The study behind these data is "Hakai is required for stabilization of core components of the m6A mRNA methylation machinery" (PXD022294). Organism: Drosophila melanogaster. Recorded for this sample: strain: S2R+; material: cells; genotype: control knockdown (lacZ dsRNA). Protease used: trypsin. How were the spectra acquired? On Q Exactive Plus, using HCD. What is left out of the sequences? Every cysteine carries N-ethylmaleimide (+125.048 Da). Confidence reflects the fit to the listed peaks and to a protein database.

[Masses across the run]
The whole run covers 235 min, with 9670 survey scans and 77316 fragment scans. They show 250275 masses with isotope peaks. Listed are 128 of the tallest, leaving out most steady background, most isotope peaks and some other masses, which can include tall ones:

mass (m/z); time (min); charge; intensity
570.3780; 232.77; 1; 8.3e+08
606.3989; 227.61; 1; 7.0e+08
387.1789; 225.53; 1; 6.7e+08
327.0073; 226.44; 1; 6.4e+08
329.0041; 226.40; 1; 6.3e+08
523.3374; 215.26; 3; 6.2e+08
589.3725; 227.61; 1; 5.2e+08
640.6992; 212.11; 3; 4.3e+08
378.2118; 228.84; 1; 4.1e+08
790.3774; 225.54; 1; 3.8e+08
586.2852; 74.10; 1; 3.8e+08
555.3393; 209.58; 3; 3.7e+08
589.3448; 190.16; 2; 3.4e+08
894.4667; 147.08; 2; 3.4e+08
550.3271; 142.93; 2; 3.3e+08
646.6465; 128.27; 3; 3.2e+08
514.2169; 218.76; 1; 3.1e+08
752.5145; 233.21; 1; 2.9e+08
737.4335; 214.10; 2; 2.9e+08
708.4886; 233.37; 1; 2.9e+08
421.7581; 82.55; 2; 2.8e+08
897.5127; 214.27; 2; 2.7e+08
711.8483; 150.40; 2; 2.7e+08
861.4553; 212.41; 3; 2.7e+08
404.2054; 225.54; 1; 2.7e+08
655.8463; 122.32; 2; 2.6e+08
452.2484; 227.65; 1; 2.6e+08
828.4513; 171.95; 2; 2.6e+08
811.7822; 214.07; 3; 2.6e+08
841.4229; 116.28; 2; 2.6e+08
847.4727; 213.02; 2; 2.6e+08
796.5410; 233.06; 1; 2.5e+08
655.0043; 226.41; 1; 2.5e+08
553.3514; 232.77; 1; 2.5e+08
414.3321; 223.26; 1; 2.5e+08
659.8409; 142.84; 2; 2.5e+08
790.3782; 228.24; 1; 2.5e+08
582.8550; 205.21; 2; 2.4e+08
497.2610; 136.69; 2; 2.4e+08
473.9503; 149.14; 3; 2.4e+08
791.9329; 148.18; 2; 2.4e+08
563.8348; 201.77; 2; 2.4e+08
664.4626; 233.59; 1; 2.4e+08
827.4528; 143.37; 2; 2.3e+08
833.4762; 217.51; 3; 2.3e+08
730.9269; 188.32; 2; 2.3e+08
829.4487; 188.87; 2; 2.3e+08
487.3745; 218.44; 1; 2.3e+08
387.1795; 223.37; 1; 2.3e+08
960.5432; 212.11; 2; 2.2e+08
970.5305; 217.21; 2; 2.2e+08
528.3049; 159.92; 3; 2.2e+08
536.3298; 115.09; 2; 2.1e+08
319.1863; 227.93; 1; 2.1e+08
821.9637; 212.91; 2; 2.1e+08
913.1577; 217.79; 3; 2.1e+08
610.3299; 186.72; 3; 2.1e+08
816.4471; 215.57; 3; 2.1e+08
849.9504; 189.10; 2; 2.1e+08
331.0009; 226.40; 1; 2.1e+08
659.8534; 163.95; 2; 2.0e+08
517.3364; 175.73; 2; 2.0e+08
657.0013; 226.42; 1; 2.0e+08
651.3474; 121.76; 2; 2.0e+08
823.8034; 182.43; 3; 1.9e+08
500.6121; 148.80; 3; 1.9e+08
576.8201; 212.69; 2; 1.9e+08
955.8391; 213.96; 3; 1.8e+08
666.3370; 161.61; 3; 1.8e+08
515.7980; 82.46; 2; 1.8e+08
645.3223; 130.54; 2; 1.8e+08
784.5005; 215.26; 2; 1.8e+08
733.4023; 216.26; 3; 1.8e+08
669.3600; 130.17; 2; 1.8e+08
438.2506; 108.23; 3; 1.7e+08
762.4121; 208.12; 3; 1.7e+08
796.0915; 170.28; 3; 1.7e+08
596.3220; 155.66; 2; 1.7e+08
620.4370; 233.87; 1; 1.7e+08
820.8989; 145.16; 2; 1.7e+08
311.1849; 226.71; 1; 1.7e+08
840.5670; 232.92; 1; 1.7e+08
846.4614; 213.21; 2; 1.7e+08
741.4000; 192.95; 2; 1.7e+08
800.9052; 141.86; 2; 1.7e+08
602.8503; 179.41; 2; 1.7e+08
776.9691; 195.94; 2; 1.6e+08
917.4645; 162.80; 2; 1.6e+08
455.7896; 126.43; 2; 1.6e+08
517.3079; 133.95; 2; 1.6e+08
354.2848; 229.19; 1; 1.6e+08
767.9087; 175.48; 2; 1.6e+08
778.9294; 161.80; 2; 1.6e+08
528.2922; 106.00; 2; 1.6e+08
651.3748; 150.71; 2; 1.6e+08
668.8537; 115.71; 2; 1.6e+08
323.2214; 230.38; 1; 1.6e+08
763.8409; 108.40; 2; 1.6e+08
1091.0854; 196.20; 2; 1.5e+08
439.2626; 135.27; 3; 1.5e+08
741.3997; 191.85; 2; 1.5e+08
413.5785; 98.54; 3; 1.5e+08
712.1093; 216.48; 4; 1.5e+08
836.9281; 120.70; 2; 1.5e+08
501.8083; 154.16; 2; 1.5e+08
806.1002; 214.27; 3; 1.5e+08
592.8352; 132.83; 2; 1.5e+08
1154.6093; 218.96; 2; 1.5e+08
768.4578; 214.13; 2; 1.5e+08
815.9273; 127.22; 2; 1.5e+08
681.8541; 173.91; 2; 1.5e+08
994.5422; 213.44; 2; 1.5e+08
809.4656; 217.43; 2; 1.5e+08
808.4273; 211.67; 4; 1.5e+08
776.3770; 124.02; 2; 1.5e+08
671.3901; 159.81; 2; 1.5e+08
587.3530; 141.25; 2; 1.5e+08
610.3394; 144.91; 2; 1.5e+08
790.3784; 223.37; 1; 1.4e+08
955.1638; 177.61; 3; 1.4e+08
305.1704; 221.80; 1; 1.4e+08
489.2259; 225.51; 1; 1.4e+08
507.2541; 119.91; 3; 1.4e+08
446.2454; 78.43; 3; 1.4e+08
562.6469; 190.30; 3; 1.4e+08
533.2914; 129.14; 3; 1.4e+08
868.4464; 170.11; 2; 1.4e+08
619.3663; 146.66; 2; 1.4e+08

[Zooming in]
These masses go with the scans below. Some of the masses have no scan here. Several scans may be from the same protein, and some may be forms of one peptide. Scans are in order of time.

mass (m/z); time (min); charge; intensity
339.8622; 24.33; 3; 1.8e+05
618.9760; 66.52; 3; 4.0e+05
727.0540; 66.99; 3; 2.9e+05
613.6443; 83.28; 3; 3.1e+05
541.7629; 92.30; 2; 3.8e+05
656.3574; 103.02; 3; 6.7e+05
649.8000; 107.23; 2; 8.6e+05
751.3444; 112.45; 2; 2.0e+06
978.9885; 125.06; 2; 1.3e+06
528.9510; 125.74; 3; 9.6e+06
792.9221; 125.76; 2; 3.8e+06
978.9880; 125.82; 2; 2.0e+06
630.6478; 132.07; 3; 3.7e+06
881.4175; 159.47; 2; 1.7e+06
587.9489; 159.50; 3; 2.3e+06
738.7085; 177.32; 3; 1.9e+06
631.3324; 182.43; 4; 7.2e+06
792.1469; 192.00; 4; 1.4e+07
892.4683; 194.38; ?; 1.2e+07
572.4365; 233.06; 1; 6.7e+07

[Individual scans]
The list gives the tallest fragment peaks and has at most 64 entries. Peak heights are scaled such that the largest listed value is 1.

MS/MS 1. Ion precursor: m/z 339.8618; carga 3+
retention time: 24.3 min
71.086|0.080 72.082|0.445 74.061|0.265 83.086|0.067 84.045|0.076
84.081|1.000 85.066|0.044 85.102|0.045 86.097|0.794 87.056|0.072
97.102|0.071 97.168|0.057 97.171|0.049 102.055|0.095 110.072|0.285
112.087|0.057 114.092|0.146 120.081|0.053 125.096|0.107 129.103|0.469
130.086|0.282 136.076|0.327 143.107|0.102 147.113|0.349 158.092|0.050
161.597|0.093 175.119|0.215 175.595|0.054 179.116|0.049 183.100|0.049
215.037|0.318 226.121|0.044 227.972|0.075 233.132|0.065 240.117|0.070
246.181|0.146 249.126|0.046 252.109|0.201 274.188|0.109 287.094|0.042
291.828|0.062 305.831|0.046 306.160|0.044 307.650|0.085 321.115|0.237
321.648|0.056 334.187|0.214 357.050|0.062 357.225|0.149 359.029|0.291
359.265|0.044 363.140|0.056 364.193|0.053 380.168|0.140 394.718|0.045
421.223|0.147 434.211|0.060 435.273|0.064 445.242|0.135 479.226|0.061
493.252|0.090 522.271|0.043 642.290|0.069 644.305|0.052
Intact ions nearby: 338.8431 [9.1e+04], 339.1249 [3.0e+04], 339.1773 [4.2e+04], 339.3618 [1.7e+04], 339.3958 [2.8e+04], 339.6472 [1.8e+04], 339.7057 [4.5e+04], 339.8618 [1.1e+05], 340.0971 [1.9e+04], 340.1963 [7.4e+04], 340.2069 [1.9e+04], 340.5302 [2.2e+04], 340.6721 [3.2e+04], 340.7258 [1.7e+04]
Peak identities:
84.081: K-NH3 immonium
86.097: L/I immonium
129.103: y1-H2O
72.082: V immonium
147.113: y1
136.076: Y immonium
110.072: H immonium
130.086: y1-NH3
74.061: y1++
334.187: precursor-NH3+++
246.181: y2
445.242: y7++
102.055: E immonium
84.045: E-H2O immonium
240.117: b4-NH3++
642.290: b5-NH3
479.226: b4-NH3
321.648: b5-NH3++
175.595: b3-NH3++
394.718: y6++
359.265: y3
First choice: KTHEYLVK (75%)
Source protein: SD06626p (Chro, Q8T9D1), if the peptide is right

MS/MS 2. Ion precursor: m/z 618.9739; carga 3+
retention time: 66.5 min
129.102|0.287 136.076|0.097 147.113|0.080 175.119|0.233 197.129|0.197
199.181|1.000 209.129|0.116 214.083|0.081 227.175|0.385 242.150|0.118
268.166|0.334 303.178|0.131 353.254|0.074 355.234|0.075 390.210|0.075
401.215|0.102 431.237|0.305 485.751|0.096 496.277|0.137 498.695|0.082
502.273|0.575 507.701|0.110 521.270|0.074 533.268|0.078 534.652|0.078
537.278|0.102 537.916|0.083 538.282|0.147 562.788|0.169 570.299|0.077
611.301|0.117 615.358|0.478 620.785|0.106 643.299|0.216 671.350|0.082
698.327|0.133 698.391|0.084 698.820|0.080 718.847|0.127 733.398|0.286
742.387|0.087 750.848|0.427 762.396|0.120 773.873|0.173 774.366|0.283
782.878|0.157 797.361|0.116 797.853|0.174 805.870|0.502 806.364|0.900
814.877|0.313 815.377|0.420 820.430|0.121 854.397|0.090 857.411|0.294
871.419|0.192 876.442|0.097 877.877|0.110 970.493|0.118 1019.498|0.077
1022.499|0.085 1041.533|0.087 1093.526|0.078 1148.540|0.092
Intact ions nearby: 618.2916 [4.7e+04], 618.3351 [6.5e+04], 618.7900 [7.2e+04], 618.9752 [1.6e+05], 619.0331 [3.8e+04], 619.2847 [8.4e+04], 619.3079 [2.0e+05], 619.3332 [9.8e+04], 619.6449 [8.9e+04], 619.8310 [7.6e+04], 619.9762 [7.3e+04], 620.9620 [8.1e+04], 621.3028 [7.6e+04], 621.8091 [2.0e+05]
Peak identities:
199.181: a2
806.364: y13-NH3++
502.273: y4
805.870: y13-H2O++
615.358: y5
750.848: y12++
815.377: y13++ iso1
227.175: b2
814.877: y13++
431.237: y3
175.119: y1
643.299: y10++
871.419: y14++
782.878: y13-CH4SO++
698.327: y11-H2O++
303.178: y2
718.847: y12-CH4SO++
762.396: y6
242.150: internal LQ
611.301: y10-CH4SO++
620.785: b10++
1148.540: y9
698.391: y6-CH4SO
698.820: y11-NH3++
1093.526: b9
1019.498: y8
355.234: b3
First choice: LLQSQHEEQM[+15.9949]LAQQR (99%)
Source protein: EG:BACR25B3.9 protein (Klp3A, Q9XZ29)

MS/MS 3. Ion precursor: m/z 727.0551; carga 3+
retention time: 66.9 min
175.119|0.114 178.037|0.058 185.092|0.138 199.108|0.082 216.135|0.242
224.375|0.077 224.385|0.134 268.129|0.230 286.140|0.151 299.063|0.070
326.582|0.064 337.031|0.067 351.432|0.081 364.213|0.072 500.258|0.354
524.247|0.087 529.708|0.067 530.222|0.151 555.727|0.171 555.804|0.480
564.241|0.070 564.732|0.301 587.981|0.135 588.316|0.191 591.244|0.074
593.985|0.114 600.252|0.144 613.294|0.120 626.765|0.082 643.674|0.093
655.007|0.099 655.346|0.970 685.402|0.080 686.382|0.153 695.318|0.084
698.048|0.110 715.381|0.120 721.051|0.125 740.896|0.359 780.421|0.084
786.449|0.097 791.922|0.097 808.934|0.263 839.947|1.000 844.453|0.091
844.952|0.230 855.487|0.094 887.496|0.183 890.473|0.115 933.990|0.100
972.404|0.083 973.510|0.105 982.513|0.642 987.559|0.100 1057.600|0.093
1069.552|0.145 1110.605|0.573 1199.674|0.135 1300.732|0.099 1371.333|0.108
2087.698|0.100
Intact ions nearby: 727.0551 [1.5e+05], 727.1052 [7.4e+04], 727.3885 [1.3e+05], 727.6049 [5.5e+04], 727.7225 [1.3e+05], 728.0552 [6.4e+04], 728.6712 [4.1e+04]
Peak identities:
839.947: y17++
655.346: y20+++
982.513: y20++
1110.605: y11
555.804: y11++
740.896: y15++
500.258: y4
216.135: b2
268.129: internal PST-H2O
286.140: internal PST
1069.552: b11
185.092: internal PS
721.051: precursor-H2O+++
890.473: y18++
175.119: y1
698.048: y21+++
973.510: y20-H2O++
933.990: y19++
855.487: y8
199.108: b2-NH3
364.213: y6++
First choice: SKPSTPTPSSVPSAGAVKPNNR (90%)
Source protein: SD06626p (Chro, Q8T9D1)

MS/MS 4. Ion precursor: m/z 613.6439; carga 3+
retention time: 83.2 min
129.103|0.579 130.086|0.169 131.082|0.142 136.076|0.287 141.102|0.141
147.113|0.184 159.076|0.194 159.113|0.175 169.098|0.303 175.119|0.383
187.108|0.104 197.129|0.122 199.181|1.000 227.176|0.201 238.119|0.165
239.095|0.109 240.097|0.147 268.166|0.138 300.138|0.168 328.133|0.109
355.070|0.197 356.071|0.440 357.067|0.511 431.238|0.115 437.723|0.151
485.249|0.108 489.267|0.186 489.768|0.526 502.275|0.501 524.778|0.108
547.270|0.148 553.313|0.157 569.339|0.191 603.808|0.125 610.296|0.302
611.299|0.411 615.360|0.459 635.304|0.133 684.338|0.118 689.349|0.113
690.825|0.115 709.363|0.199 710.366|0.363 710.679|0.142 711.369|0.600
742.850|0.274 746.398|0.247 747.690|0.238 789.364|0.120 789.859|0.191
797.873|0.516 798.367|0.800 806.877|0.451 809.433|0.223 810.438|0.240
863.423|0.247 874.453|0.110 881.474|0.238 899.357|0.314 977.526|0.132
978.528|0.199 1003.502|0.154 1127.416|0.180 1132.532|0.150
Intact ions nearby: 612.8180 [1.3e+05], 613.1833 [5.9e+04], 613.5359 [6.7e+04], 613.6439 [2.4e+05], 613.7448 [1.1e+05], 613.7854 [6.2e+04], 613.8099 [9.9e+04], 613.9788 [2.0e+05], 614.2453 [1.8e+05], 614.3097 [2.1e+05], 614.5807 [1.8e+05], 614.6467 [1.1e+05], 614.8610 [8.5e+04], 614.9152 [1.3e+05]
Against scan 2, the neutral mass is about 15.99 Da lighter. Shared peaks include that scan's b2, y1, y3, y4 and y5. Moved by the same mass, divided by the ion's charge: scan 2's y6 to 746.398, y8 to 1003.502, y9 to 1132.532, y10++ to 635.304, y12++ to 742.850.
Peak identities:
199.181: a2
798.367: y13-NH3++
797.873: y13-H2O++
502.275: y4
615.360: y5
806.877: y13++
175.119: y1
742.850: y12++
863.423: y14++
746.398: y6
227.176: b2
1003.502: y8
1132.532: y9
547.270: b9++
635.304: y10++
690.825: y11-NH3++
431.238: y3
874.453: y7
485.249: y4-NH3
First choice: LLQSQHEEQMLAQQR (99%)
Source protein: EG:BACR25B3.9 protein (Klp3A, Q9XZ29)

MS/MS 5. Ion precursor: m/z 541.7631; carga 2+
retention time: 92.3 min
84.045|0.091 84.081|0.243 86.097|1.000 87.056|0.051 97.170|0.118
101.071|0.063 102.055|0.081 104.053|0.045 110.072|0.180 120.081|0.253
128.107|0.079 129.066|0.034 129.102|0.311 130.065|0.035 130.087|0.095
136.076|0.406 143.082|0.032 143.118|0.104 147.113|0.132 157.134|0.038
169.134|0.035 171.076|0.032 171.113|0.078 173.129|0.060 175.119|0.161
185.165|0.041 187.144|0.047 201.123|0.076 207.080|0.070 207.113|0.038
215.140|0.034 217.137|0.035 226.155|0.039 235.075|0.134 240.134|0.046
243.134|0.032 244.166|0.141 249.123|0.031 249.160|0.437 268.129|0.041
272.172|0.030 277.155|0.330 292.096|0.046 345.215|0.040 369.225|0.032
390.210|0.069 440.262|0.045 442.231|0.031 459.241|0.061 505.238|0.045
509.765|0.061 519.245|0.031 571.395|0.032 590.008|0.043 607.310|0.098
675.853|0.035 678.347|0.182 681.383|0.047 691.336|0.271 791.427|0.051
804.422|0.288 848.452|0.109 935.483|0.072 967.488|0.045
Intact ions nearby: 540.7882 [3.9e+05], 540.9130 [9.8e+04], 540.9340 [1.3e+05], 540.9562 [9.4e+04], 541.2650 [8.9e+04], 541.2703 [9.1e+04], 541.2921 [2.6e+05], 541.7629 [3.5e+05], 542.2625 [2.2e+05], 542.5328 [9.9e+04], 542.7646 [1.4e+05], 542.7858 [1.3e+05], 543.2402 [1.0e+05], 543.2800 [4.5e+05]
Peak identities:
86.097: L/I immonium
129.102: y1-H2O
120.081: F immonium
84.081: K-NH3 immonium
678.347: y6
244.166: y2
235.075: b2
147.113: y1
848.452: y8
607.310: y5
130.087: y1-NH3
935.483: y9
207.080: a2
459.241: y9-H2O++
509.765: precursor-CH4SO++
791.427: y7
292.096: b3
104.053: M immonium
345.215: y3
226.155: y2-H2O
171.076: b2-CH4SO
442.231: y4-H2O
First choice: M[+15.9949]SGLAFDTPK (99%)
Source protein: EG:BACR25B3.9 protein (Klp3A, Q9XZ29)

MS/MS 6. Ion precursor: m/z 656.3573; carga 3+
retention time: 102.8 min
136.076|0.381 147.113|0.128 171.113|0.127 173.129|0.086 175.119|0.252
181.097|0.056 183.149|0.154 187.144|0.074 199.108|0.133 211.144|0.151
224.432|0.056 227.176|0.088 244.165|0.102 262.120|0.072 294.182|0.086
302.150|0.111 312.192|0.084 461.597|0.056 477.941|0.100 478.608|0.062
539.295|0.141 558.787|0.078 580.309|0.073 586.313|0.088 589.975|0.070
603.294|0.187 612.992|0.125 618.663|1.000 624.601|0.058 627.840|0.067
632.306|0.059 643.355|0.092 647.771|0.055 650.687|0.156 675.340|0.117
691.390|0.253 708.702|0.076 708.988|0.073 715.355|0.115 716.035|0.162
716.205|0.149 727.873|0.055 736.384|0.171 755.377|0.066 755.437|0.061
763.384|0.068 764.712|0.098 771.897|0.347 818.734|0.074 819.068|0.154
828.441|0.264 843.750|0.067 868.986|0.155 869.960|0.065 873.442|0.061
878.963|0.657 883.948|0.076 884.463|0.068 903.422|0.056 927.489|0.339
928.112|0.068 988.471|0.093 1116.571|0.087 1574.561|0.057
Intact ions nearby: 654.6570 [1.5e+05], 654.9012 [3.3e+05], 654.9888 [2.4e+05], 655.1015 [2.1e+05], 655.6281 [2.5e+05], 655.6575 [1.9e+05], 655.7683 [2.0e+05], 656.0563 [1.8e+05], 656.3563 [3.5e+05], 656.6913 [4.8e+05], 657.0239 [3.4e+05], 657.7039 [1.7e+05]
Peak identities:
618.663: y16+++
878.963: y15++
771.897: y13++
927.489: y16++
828.441: y14++
736.384: y12++
650.687: precursor-NH3+++
183.149: a2
211.144: b2
147.113: y1
244.165: y2
988.471: y8
643.355: y5
586.313: y15+++
1116.571: y9
294.182: b3-H2O
312.192: b3
558.787: y9++
763.384: y13-NH3++
755.377: y6-NH3
869.960: y15-H2O++
873.442: y7
727.873: y12-NH3++
First choice: LPTLANQLKDTENERPK (99%)
Source protein: SD06626p (Chro, Q8T9D1)

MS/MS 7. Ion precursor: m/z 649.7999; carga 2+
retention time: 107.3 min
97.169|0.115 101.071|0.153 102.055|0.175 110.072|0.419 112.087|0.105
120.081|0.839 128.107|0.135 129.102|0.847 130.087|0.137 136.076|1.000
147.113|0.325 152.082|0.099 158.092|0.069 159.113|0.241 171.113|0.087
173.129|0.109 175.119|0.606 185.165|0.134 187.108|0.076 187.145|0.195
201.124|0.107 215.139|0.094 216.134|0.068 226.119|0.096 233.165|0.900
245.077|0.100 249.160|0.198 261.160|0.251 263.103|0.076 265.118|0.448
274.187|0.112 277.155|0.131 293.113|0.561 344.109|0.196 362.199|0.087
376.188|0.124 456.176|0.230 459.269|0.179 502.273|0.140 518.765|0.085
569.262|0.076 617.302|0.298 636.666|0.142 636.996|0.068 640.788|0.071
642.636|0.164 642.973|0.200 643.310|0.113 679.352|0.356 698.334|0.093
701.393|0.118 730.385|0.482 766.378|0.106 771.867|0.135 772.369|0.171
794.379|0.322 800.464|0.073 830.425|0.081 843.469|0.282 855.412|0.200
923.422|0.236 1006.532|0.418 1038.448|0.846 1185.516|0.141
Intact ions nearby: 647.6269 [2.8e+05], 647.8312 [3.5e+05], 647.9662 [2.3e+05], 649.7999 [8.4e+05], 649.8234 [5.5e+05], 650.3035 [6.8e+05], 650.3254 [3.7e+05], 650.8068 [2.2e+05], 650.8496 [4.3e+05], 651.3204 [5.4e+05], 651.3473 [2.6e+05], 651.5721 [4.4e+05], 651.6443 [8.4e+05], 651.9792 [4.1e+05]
Peak identities:
136.076: Y immonium
233.165: a2
1038.448: y9
120.081: F immonium
175.119: y1
679.352: y6
794.379: y7
261.160: b2
923.422: y8
459.269: y4
102.055: E immonium
1185.516: y10
376.188: b3
274.187: y2
112.087: R-NH3 immonium
158.092: y1-NH3
First choice: LFDEDGYANVR (90%)
Source protein: Translocon-associated protein subunit delta (Tapdelta, Q7KLX3)

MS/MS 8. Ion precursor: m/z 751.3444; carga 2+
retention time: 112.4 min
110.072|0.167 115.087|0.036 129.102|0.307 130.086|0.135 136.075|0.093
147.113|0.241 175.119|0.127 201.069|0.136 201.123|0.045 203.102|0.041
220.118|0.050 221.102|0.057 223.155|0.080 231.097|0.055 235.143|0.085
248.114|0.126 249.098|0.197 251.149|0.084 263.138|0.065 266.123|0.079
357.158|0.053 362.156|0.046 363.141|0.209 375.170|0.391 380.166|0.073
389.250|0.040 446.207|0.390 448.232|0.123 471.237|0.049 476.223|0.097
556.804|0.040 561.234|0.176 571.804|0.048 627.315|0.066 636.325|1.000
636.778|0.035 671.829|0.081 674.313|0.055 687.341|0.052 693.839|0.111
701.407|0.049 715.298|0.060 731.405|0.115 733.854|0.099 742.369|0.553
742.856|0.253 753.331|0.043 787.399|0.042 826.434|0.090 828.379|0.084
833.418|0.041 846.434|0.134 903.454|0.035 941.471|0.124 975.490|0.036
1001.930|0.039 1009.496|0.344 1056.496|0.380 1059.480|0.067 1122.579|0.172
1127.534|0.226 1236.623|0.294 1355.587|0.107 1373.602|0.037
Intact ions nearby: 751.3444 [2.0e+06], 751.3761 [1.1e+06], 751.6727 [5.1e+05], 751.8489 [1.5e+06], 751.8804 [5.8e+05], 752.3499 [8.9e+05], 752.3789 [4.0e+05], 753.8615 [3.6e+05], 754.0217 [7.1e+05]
Peak identities: no assignments
First choice: none found

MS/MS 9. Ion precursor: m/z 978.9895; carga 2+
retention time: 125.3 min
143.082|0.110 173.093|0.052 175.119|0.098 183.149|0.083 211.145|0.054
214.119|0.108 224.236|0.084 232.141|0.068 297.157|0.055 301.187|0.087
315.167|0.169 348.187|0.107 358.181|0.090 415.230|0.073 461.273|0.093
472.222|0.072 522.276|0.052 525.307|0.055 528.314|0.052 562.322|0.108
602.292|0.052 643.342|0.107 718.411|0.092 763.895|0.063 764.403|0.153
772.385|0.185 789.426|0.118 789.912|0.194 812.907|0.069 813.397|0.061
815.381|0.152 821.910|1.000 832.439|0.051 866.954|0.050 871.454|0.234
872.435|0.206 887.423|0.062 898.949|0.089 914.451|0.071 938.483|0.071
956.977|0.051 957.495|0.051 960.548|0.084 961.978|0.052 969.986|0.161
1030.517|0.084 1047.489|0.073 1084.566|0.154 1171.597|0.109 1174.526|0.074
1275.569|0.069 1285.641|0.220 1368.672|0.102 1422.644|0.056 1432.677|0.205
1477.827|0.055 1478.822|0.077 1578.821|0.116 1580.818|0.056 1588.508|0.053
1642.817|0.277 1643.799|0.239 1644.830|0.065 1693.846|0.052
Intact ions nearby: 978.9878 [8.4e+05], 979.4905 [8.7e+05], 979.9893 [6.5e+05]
Peak identities:
821.910: y15++
1642.817: y15
871.454: y8
1285.641: y12
872.435: y16++
1432.677: y13
789.912: y15-CH4SO++
772.385: y7
315.167: b4
969.986: precursor-H2O++
1084.566: y10
1578.821: y15-CH4SO
143.082: b2
1171.597: y11
214.119: b3
643.342: y6
1368.672: y13-CH4SO
358.181: internal PLM[+15.9949]
898.949: y17-H2O++
301.187: y3
183.149: internal PL-CO
415.230: y4
472.222: internal PLM[+15.9949]N
812.907: y15-H2O++
813.397: y15-NH3++
525.307: b6
297.157: b4-H2O
211.145: internal PL
173.093: internal AT
528.314: y5
First choice: AAATPLM[+15.9949]NSNVVEDINGPK (99%)
Source protein: EG:BACR25B3.9 protein (Klp3A, Q9XZ29)

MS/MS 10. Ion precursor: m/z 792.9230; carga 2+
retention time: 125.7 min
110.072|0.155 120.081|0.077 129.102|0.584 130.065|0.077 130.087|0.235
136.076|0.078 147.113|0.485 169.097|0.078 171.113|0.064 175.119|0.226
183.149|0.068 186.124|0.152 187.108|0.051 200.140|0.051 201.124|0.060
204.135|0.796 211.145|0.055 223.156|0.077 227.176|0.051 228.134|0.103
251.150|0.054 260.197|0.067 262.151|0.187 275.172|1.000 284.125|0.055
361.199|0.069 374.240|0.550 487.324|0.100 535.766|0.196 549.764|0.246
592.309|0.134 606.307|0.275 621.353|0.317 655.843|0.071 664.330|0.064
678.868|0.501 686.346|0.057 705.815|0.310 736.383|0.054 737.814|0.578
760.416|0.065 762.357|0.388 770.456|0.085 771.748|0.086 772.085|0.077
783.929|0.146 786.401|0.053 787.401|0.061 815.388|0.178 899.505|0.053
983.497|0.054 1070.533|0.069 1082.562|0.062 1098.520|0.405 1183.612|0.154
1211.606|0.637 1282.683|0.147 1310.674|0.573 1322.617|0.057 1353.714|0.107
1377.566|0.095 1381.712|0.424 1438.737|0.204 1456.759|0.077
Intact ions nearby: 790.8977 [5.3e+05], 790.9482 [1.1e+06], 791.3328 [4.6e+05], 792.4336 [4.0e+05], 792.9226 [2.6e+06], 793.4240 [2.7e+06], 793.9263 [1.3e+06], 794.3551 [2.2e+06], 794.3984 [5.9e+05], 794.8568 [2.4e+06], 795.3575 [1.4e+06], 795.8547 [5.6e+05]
Peak identities:
275.172: y3
204.135: y2
1211.606: b10
129.102: y1-H2O
1310.674: b11
374.240: y4
678.868: y12++
147.113: y1
1381.712: b12
1098.520: b9
621.353: y11++
606.307: b10++
549.764: b9++
130.087: y1-NH3
1438.737: b13
815.388: b7
1183.612: a10
186.124: y2-H2O
1282.683: a11
1353.714: a12
228.134: internal VAG
487.324: y5
770.456: y7
655.843: b11++
1070.533: a9
171.113: internal VA
201.124: a2
686.346: b6
736.383: y13++
899.505: y8
187.108: y2-NH3
First choice: LDDSVREPWIVAGK (99%)
Source protein: SD06626p (Chro, Q8T9D1)

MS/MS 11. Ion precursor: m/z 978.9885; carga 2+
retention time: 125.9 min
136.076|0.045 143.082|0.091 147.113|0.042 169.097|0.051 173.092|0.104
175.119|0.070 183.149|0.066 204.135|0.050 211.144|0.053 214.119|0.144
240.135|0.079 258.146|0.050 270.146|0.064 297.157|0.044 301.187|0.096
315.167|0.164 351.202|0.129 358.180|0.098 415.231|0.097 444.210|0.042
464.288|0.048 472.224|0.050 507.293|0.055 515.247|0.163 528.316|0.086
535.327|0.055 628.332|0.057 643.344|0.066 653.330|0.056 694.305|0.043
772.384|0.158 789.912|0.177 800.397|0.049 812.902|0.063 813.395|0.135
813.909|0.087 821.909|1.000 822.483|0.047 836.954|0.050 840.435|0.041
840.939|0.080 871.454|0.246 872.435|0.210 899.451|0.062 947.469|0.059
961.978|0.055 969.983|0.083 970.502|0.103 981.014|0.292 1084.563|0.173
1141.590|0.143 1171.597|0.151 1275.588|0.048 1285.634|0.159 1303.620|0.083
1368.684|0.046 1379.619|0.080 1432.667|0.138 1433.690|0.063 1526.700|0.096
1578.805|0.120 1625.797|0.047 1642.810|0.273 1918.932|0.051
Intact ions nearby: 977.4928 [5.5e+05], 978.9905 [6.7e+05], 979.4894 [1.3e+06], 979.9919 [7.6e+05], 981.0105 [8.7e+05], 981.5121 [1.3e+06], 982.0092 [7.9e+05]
The same precursor as scan 9. The peaks in common include scan 9's y8, y10, y11, y12, y13, y15, y15++ and y16++.
Peak identities:
821.909: y15++
1642.810: y15
871.454: y8
872.435: y16++
789.912: y15-CH4SO++
1084.563: y10
315.167: b4
1285.634: y12
772.384: y7
1171.597: y11
214.119: b3
1432.667: y13
813.395: y15-NH3++
1578.805: y15-CH4SO
173.092: internal AT
358.180: internal PLM[+15.9949]
415.231: y4
301.187: y3
143.082: b2
528.316: y5
969.983: precursor-H2O++
840.939: y16-CH4SO++ iso1
183.149: internal PL-CO
643.344: y6
270.146: internal ATP
812.902: y15-H2O++
507.293: b6-H2O
211.144: internal PL
472.224: internal PLM[+15.9949]N
1625.797: y15-NH3
1368.684: y13-CH4SO
297.157: b4-H2O
147.113: y1
840.435: y16-CH4SO++
First choice: AAATPLM[+15.9949]NSNVVEDINGPK (99%)
Source protein: EG:BACR25B3.9 protein (Klp3A, Q9XZ29)

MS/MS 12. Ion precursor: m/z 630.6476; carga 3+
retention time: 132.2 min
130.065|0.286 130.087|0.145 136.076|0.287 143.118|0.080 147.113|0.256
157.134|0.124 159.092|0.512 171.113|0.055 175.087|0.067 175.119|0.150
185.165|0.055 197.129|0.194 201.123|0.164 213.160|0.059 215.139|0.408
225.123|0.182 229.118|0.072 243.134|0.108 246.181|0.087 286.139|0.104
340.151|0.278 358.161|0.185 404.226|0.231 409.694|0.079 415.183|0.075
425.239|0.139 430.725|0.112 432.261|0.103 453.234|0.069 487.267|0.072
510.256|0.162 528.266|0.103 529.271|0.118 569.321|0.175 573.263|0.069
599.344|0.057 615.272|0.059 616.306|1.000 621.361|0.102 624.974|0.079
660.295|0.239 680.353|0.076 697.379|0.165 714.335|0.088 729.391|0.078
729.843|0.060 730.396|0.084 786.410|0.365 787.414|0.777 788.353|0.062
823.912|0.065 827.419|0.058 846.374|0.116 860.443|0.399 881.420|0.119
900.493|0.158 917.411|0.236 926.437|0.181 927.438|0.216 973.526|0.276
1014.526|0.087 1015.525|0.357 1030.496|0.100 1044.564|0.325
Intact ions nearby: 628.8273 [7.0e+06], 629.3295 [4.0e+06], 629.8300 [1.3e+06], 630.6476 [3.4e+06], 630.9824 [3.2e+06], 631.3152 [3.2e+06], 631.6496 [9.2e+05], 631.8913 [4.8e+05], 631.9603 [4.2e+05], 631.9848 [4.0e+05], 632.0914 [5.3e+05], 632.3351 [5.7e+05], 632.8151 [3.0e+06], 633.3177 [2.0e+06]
Peak identities:
159.092: W immonium
860.443: y6
1044.564: y8
136.076: Y immonium
973.526: y7
147.113: y1
660.295: b7
917.411: b9
569.321: y4
697.379: y5
130.087: y1-NH3
881.420: y15++
846.374: b8
430.725: y6++
432.261: y3
1030.496: b10
246.181: y2
624.974: precursor-NH3+++
680.353: y5-NH3
487.267: y7++
573.263: b6
823.912: y14++
729.843: b13++
615.272: internal YQHW
First choice: KDASGNSWALYQHWVK (99%)
Source protein: SD06626p (Chro, Q8T9D1)

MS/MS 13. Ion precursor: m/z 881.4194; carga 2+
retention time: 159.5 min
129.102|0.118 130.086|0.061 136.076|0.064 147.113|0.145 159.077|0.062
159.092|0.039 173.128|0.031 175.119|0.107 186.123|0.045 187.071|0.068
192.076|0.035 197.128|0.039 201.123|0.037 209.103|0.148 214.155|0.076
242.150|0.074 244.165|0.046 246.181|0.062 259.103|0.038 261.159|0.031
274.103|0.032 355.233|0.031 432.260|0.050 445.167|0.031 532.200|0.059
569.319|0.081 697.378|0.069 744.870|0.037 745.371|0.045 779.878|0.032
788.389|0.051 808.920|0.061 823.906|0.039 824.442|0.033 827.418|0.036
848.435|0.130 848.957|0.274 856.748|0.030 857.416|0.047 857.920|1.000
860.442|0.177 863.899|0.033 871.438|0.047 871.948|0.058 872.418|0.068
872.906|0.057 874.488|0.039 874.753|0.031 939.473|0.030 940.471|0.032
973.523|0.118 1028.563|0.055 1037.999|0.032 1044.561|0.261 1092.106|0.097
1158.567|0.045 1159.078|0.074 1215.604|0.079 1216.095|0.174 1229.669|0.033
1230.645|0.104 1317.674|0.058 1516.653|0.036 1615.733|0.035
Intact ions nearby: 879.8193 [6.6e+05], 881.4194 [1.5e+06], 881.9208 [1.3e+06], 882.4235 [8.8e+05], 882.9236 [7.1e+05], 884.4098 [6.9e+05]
Against scan 12, the neutral mass is about 128.10 Da lighter. Shared peaks include scan 12's y2, y3, y4, y5, y6, y7, y8 and y14++. Moved by the same mass: that scan's b6 to 445.167 (b5 here), b7 to 532.200 (b6 here).
Peak identities:
1044.561: y8
860.442: y6
147.113: y1
973.523: y7
129.102: y1-H2O
1230.645: y9
569.319: y4
697.378: y5
187.071: b2
872.418: precursor-H2O++
136.076: Y immonium
159.077: a2
246.181: y2
130.086: y1-NH3
532.200: b6
1317.674: y10
872.906: precursor-NH3++
788.389: y13++
432.260: y3
745.371: y12++ iso1
159.092: W immonium
823.906: y14++
259.103: internal SGN
744.870: y12++
1516.653: b13
1615.733: b14
274.103: b3
779.878: y13-NH3++
445.167: b5
First choice: DASGNSWALYQHWVK (99%)
Source protein: SD06626p (Chro, Q8T9D1)

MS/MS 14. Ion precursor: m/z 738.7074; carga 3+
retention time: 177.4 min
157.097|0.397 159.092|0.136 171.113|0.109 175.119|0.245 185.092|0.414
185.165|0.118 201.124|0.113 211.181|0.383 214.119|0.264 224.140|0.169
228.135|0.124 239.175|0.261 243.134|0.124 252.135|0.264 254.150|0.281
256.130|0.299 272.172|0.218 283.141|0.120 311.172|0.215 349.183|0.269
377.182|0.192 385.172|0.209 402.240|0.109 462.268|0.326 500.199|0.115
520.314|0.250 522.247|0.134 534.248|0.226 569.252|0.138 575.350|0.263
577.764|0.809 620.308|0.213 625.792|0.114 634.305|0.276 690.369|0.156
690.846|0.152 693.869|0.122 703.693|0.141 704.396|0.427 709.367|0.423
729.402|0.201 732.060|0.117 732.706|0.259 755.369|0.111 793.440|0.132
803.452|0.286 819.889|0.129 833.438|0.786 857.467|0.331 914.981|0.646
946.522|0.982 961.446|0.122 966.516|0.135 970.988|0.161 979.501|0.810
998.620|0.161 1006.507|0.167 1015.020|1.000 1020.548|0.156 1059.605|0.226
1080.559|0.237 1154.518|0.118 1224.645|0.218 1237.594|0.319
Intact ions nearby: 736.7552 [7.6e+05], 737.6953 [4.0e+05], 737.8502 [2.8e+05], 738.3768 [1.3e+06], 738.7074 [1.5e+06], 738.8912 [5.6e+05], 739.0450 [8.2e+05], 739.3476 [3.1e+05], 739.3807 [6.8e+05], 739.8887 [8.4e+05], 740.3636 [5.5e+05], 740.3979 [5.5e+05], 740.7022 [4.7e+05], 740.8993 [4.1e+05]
Peak identities:
1015.020: y17++
946.522: y8
979.501: y16++
577.764: b10++
833.438: y7
914.981: y15++
704.396: y6
709.367: y18+++
185.092: b2
157.097: a2
857.467: y14++
462.268: y4
256.130: b3
634.305: b11++
349.183: y3
575.350: y5
732.706: precursor-NH3+++
175.119: y1
1059.605: y9
385.172: b4
729.402: y12++
1006.507: y17-NH3++
970.988: y16-NH3++
690.846: b12++
569.252: b10-NH3++
793.440: y13++
819.889: b14++
243.134: internal LE
228.135: a3
1154.518: b10
500.199: b5
625.792: b11-NH3++
201.124: internal LS
755.369: b13++
First choice: SPAEDQQRNQILEELLSSR picked at isotope +1 (99%)
Source protein: EG:BACR25B3.9 protein (Klp3A, Q9XZ29)

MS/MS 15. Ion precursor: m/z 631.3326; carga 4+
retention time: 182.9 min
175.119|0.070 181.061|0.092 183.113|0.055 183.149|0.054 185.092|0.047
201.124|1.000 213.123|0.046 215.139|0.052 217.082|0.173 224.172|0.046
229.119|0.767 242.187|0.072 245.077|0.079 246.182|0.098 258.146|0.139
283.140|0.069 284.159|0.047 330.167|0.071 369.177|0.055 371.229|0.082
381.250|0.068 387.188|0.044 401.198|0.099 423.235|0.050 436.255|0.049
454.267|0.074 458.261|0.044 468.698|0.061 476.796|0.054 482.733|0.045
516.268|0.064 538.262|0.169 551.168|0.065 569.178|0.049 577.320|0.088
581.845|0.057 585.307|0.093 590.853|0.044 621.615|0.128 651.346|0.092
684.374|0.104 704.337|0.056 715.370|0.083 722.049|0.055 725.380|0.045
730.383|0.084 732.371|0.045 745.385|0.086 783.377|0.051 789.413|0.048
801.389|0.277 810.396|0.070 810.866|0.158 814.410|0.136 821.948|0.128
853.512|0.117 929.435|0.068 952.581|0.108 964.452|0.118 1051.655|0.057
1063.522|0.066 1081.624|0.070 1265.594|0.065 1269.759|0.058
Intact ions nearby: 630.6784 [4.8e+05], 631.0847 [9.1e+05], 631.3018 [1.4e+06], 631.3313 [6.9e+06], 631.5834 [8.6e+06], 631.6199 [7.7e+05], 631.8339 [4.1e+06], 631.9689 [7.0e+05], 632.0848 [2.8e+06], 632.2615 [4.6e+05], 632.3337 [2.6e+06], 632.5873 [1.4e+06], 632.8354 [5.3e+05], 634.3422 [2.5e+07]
Peak identities: no assignments
First choice: unidentified

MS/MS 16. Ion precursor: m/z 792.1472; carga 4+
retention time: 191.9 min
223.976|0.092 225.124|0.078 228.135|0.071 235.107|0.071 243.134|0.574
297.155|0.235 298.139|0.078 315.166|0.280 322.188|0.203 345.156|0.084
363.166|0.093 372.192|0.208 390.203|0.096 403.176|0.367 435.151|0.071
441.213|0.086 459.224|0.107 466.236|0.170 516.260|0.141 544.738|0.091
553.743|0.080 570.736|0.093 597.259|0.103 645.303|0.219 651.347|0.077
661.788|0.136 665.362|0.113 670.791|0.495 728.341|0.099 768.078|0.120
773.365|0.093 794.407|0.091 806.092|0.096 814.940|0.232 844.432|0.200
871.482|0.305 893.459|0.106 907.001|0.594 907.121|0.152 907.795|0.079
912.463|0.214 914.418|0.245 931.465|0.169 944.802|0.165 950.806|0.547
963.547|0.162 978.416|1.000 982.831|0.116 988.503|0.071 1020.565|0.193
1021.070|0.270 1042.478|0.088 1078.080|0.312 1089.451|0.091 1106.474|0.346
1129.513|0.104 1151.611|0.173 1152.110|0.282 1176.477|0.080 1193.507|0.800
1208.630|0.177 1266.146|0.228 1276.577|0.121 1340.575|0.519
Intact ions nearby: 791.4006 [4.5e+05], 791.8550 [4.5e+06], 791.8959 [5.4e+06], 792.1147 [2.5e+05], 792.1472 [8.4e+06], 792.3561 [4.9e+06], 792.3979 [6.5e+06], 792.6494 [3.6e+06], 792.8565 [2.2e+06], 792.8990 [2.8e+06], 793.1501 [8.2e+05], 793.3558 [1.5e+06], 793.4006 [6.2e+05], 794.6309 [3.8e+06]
Peak identities: no assignments
First choice: no peptide assigned
Several fragments fit a peptide of similar m/z: EIFSQWM[+15.9949]EICR (2+, m/z 791.86): b2 243.134, b3 390.203, y2 403.176, y3 516.260, y4 645.303, y6 978.416, y7 1106.474, y8 1193.507, y9 1340.575

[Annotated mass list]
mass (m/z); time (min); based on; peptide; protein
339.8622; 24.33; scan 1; KTHEYLVK (uncertain); Chro, if the peptide is right
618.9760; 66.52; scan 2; LLQSQHEEQM[+15.9949]LAQQR; Klp3A
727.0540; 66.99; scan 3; SKPSTPTPSSVPSAGAVKPNNR; Chro
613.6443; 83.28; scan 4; LLQSQHEEQMLAQQR; Klp3A
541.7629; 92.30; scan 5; M[+15.9949]SGLAFDTPK; Klp3A
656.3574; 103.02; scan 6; LPTLANQLKDTENERPK; Chro
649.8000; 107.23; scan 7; LFDEDGYANVR; Tapdelta
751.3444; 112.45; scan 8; unassigned; -
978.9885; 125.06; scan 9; AAATPLM[+15.9949]NSNVVEDINGPK; Klp3A
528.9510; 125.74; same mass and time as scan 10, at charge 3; LDDSVREPWIVAGK; Chro
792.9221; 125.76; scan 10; LDDSVREPWIVAGK; Chro
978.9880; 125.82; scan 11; AAATPLM[+15.9949]NSNVVEDINGPK; Klp3A
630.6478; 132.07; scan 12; KDASGNSWALYQHWVK; Chro
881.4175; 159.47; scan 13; DASGNSWALYQHWVK; Chro
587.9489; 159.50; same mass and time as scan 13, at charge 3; DASGNSWALYQHWVK; Chro
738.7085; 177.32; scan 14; SPAEDQQRNQILEELLSSR picked at isotope +1; Klp3A
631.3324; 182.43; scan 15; unassigned; -
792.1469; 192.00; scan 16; unassigned; -
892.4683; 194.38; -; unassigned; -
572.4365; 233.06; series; likely an ethoxylated polymer, in a series 44.026 Da apart in neutral mass; -

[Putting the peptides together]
- Scans 2, 4, 5, 9, 11 and 14: 4 peptides of EG:BACR25B3.9 protein (Klp3A, Q9XZ29). These scans cover residues 918-932, 954-972, 1177-1195 and 1199-1208 of its 1212 residues.
- Scans 3, 6, 10, 12 and 13: 5 peptides of SD06626p (Chro, Q8T9D1). These scans cover residues 86-115 and 168-206 of its 926 residues. Scan 1 may belong here too.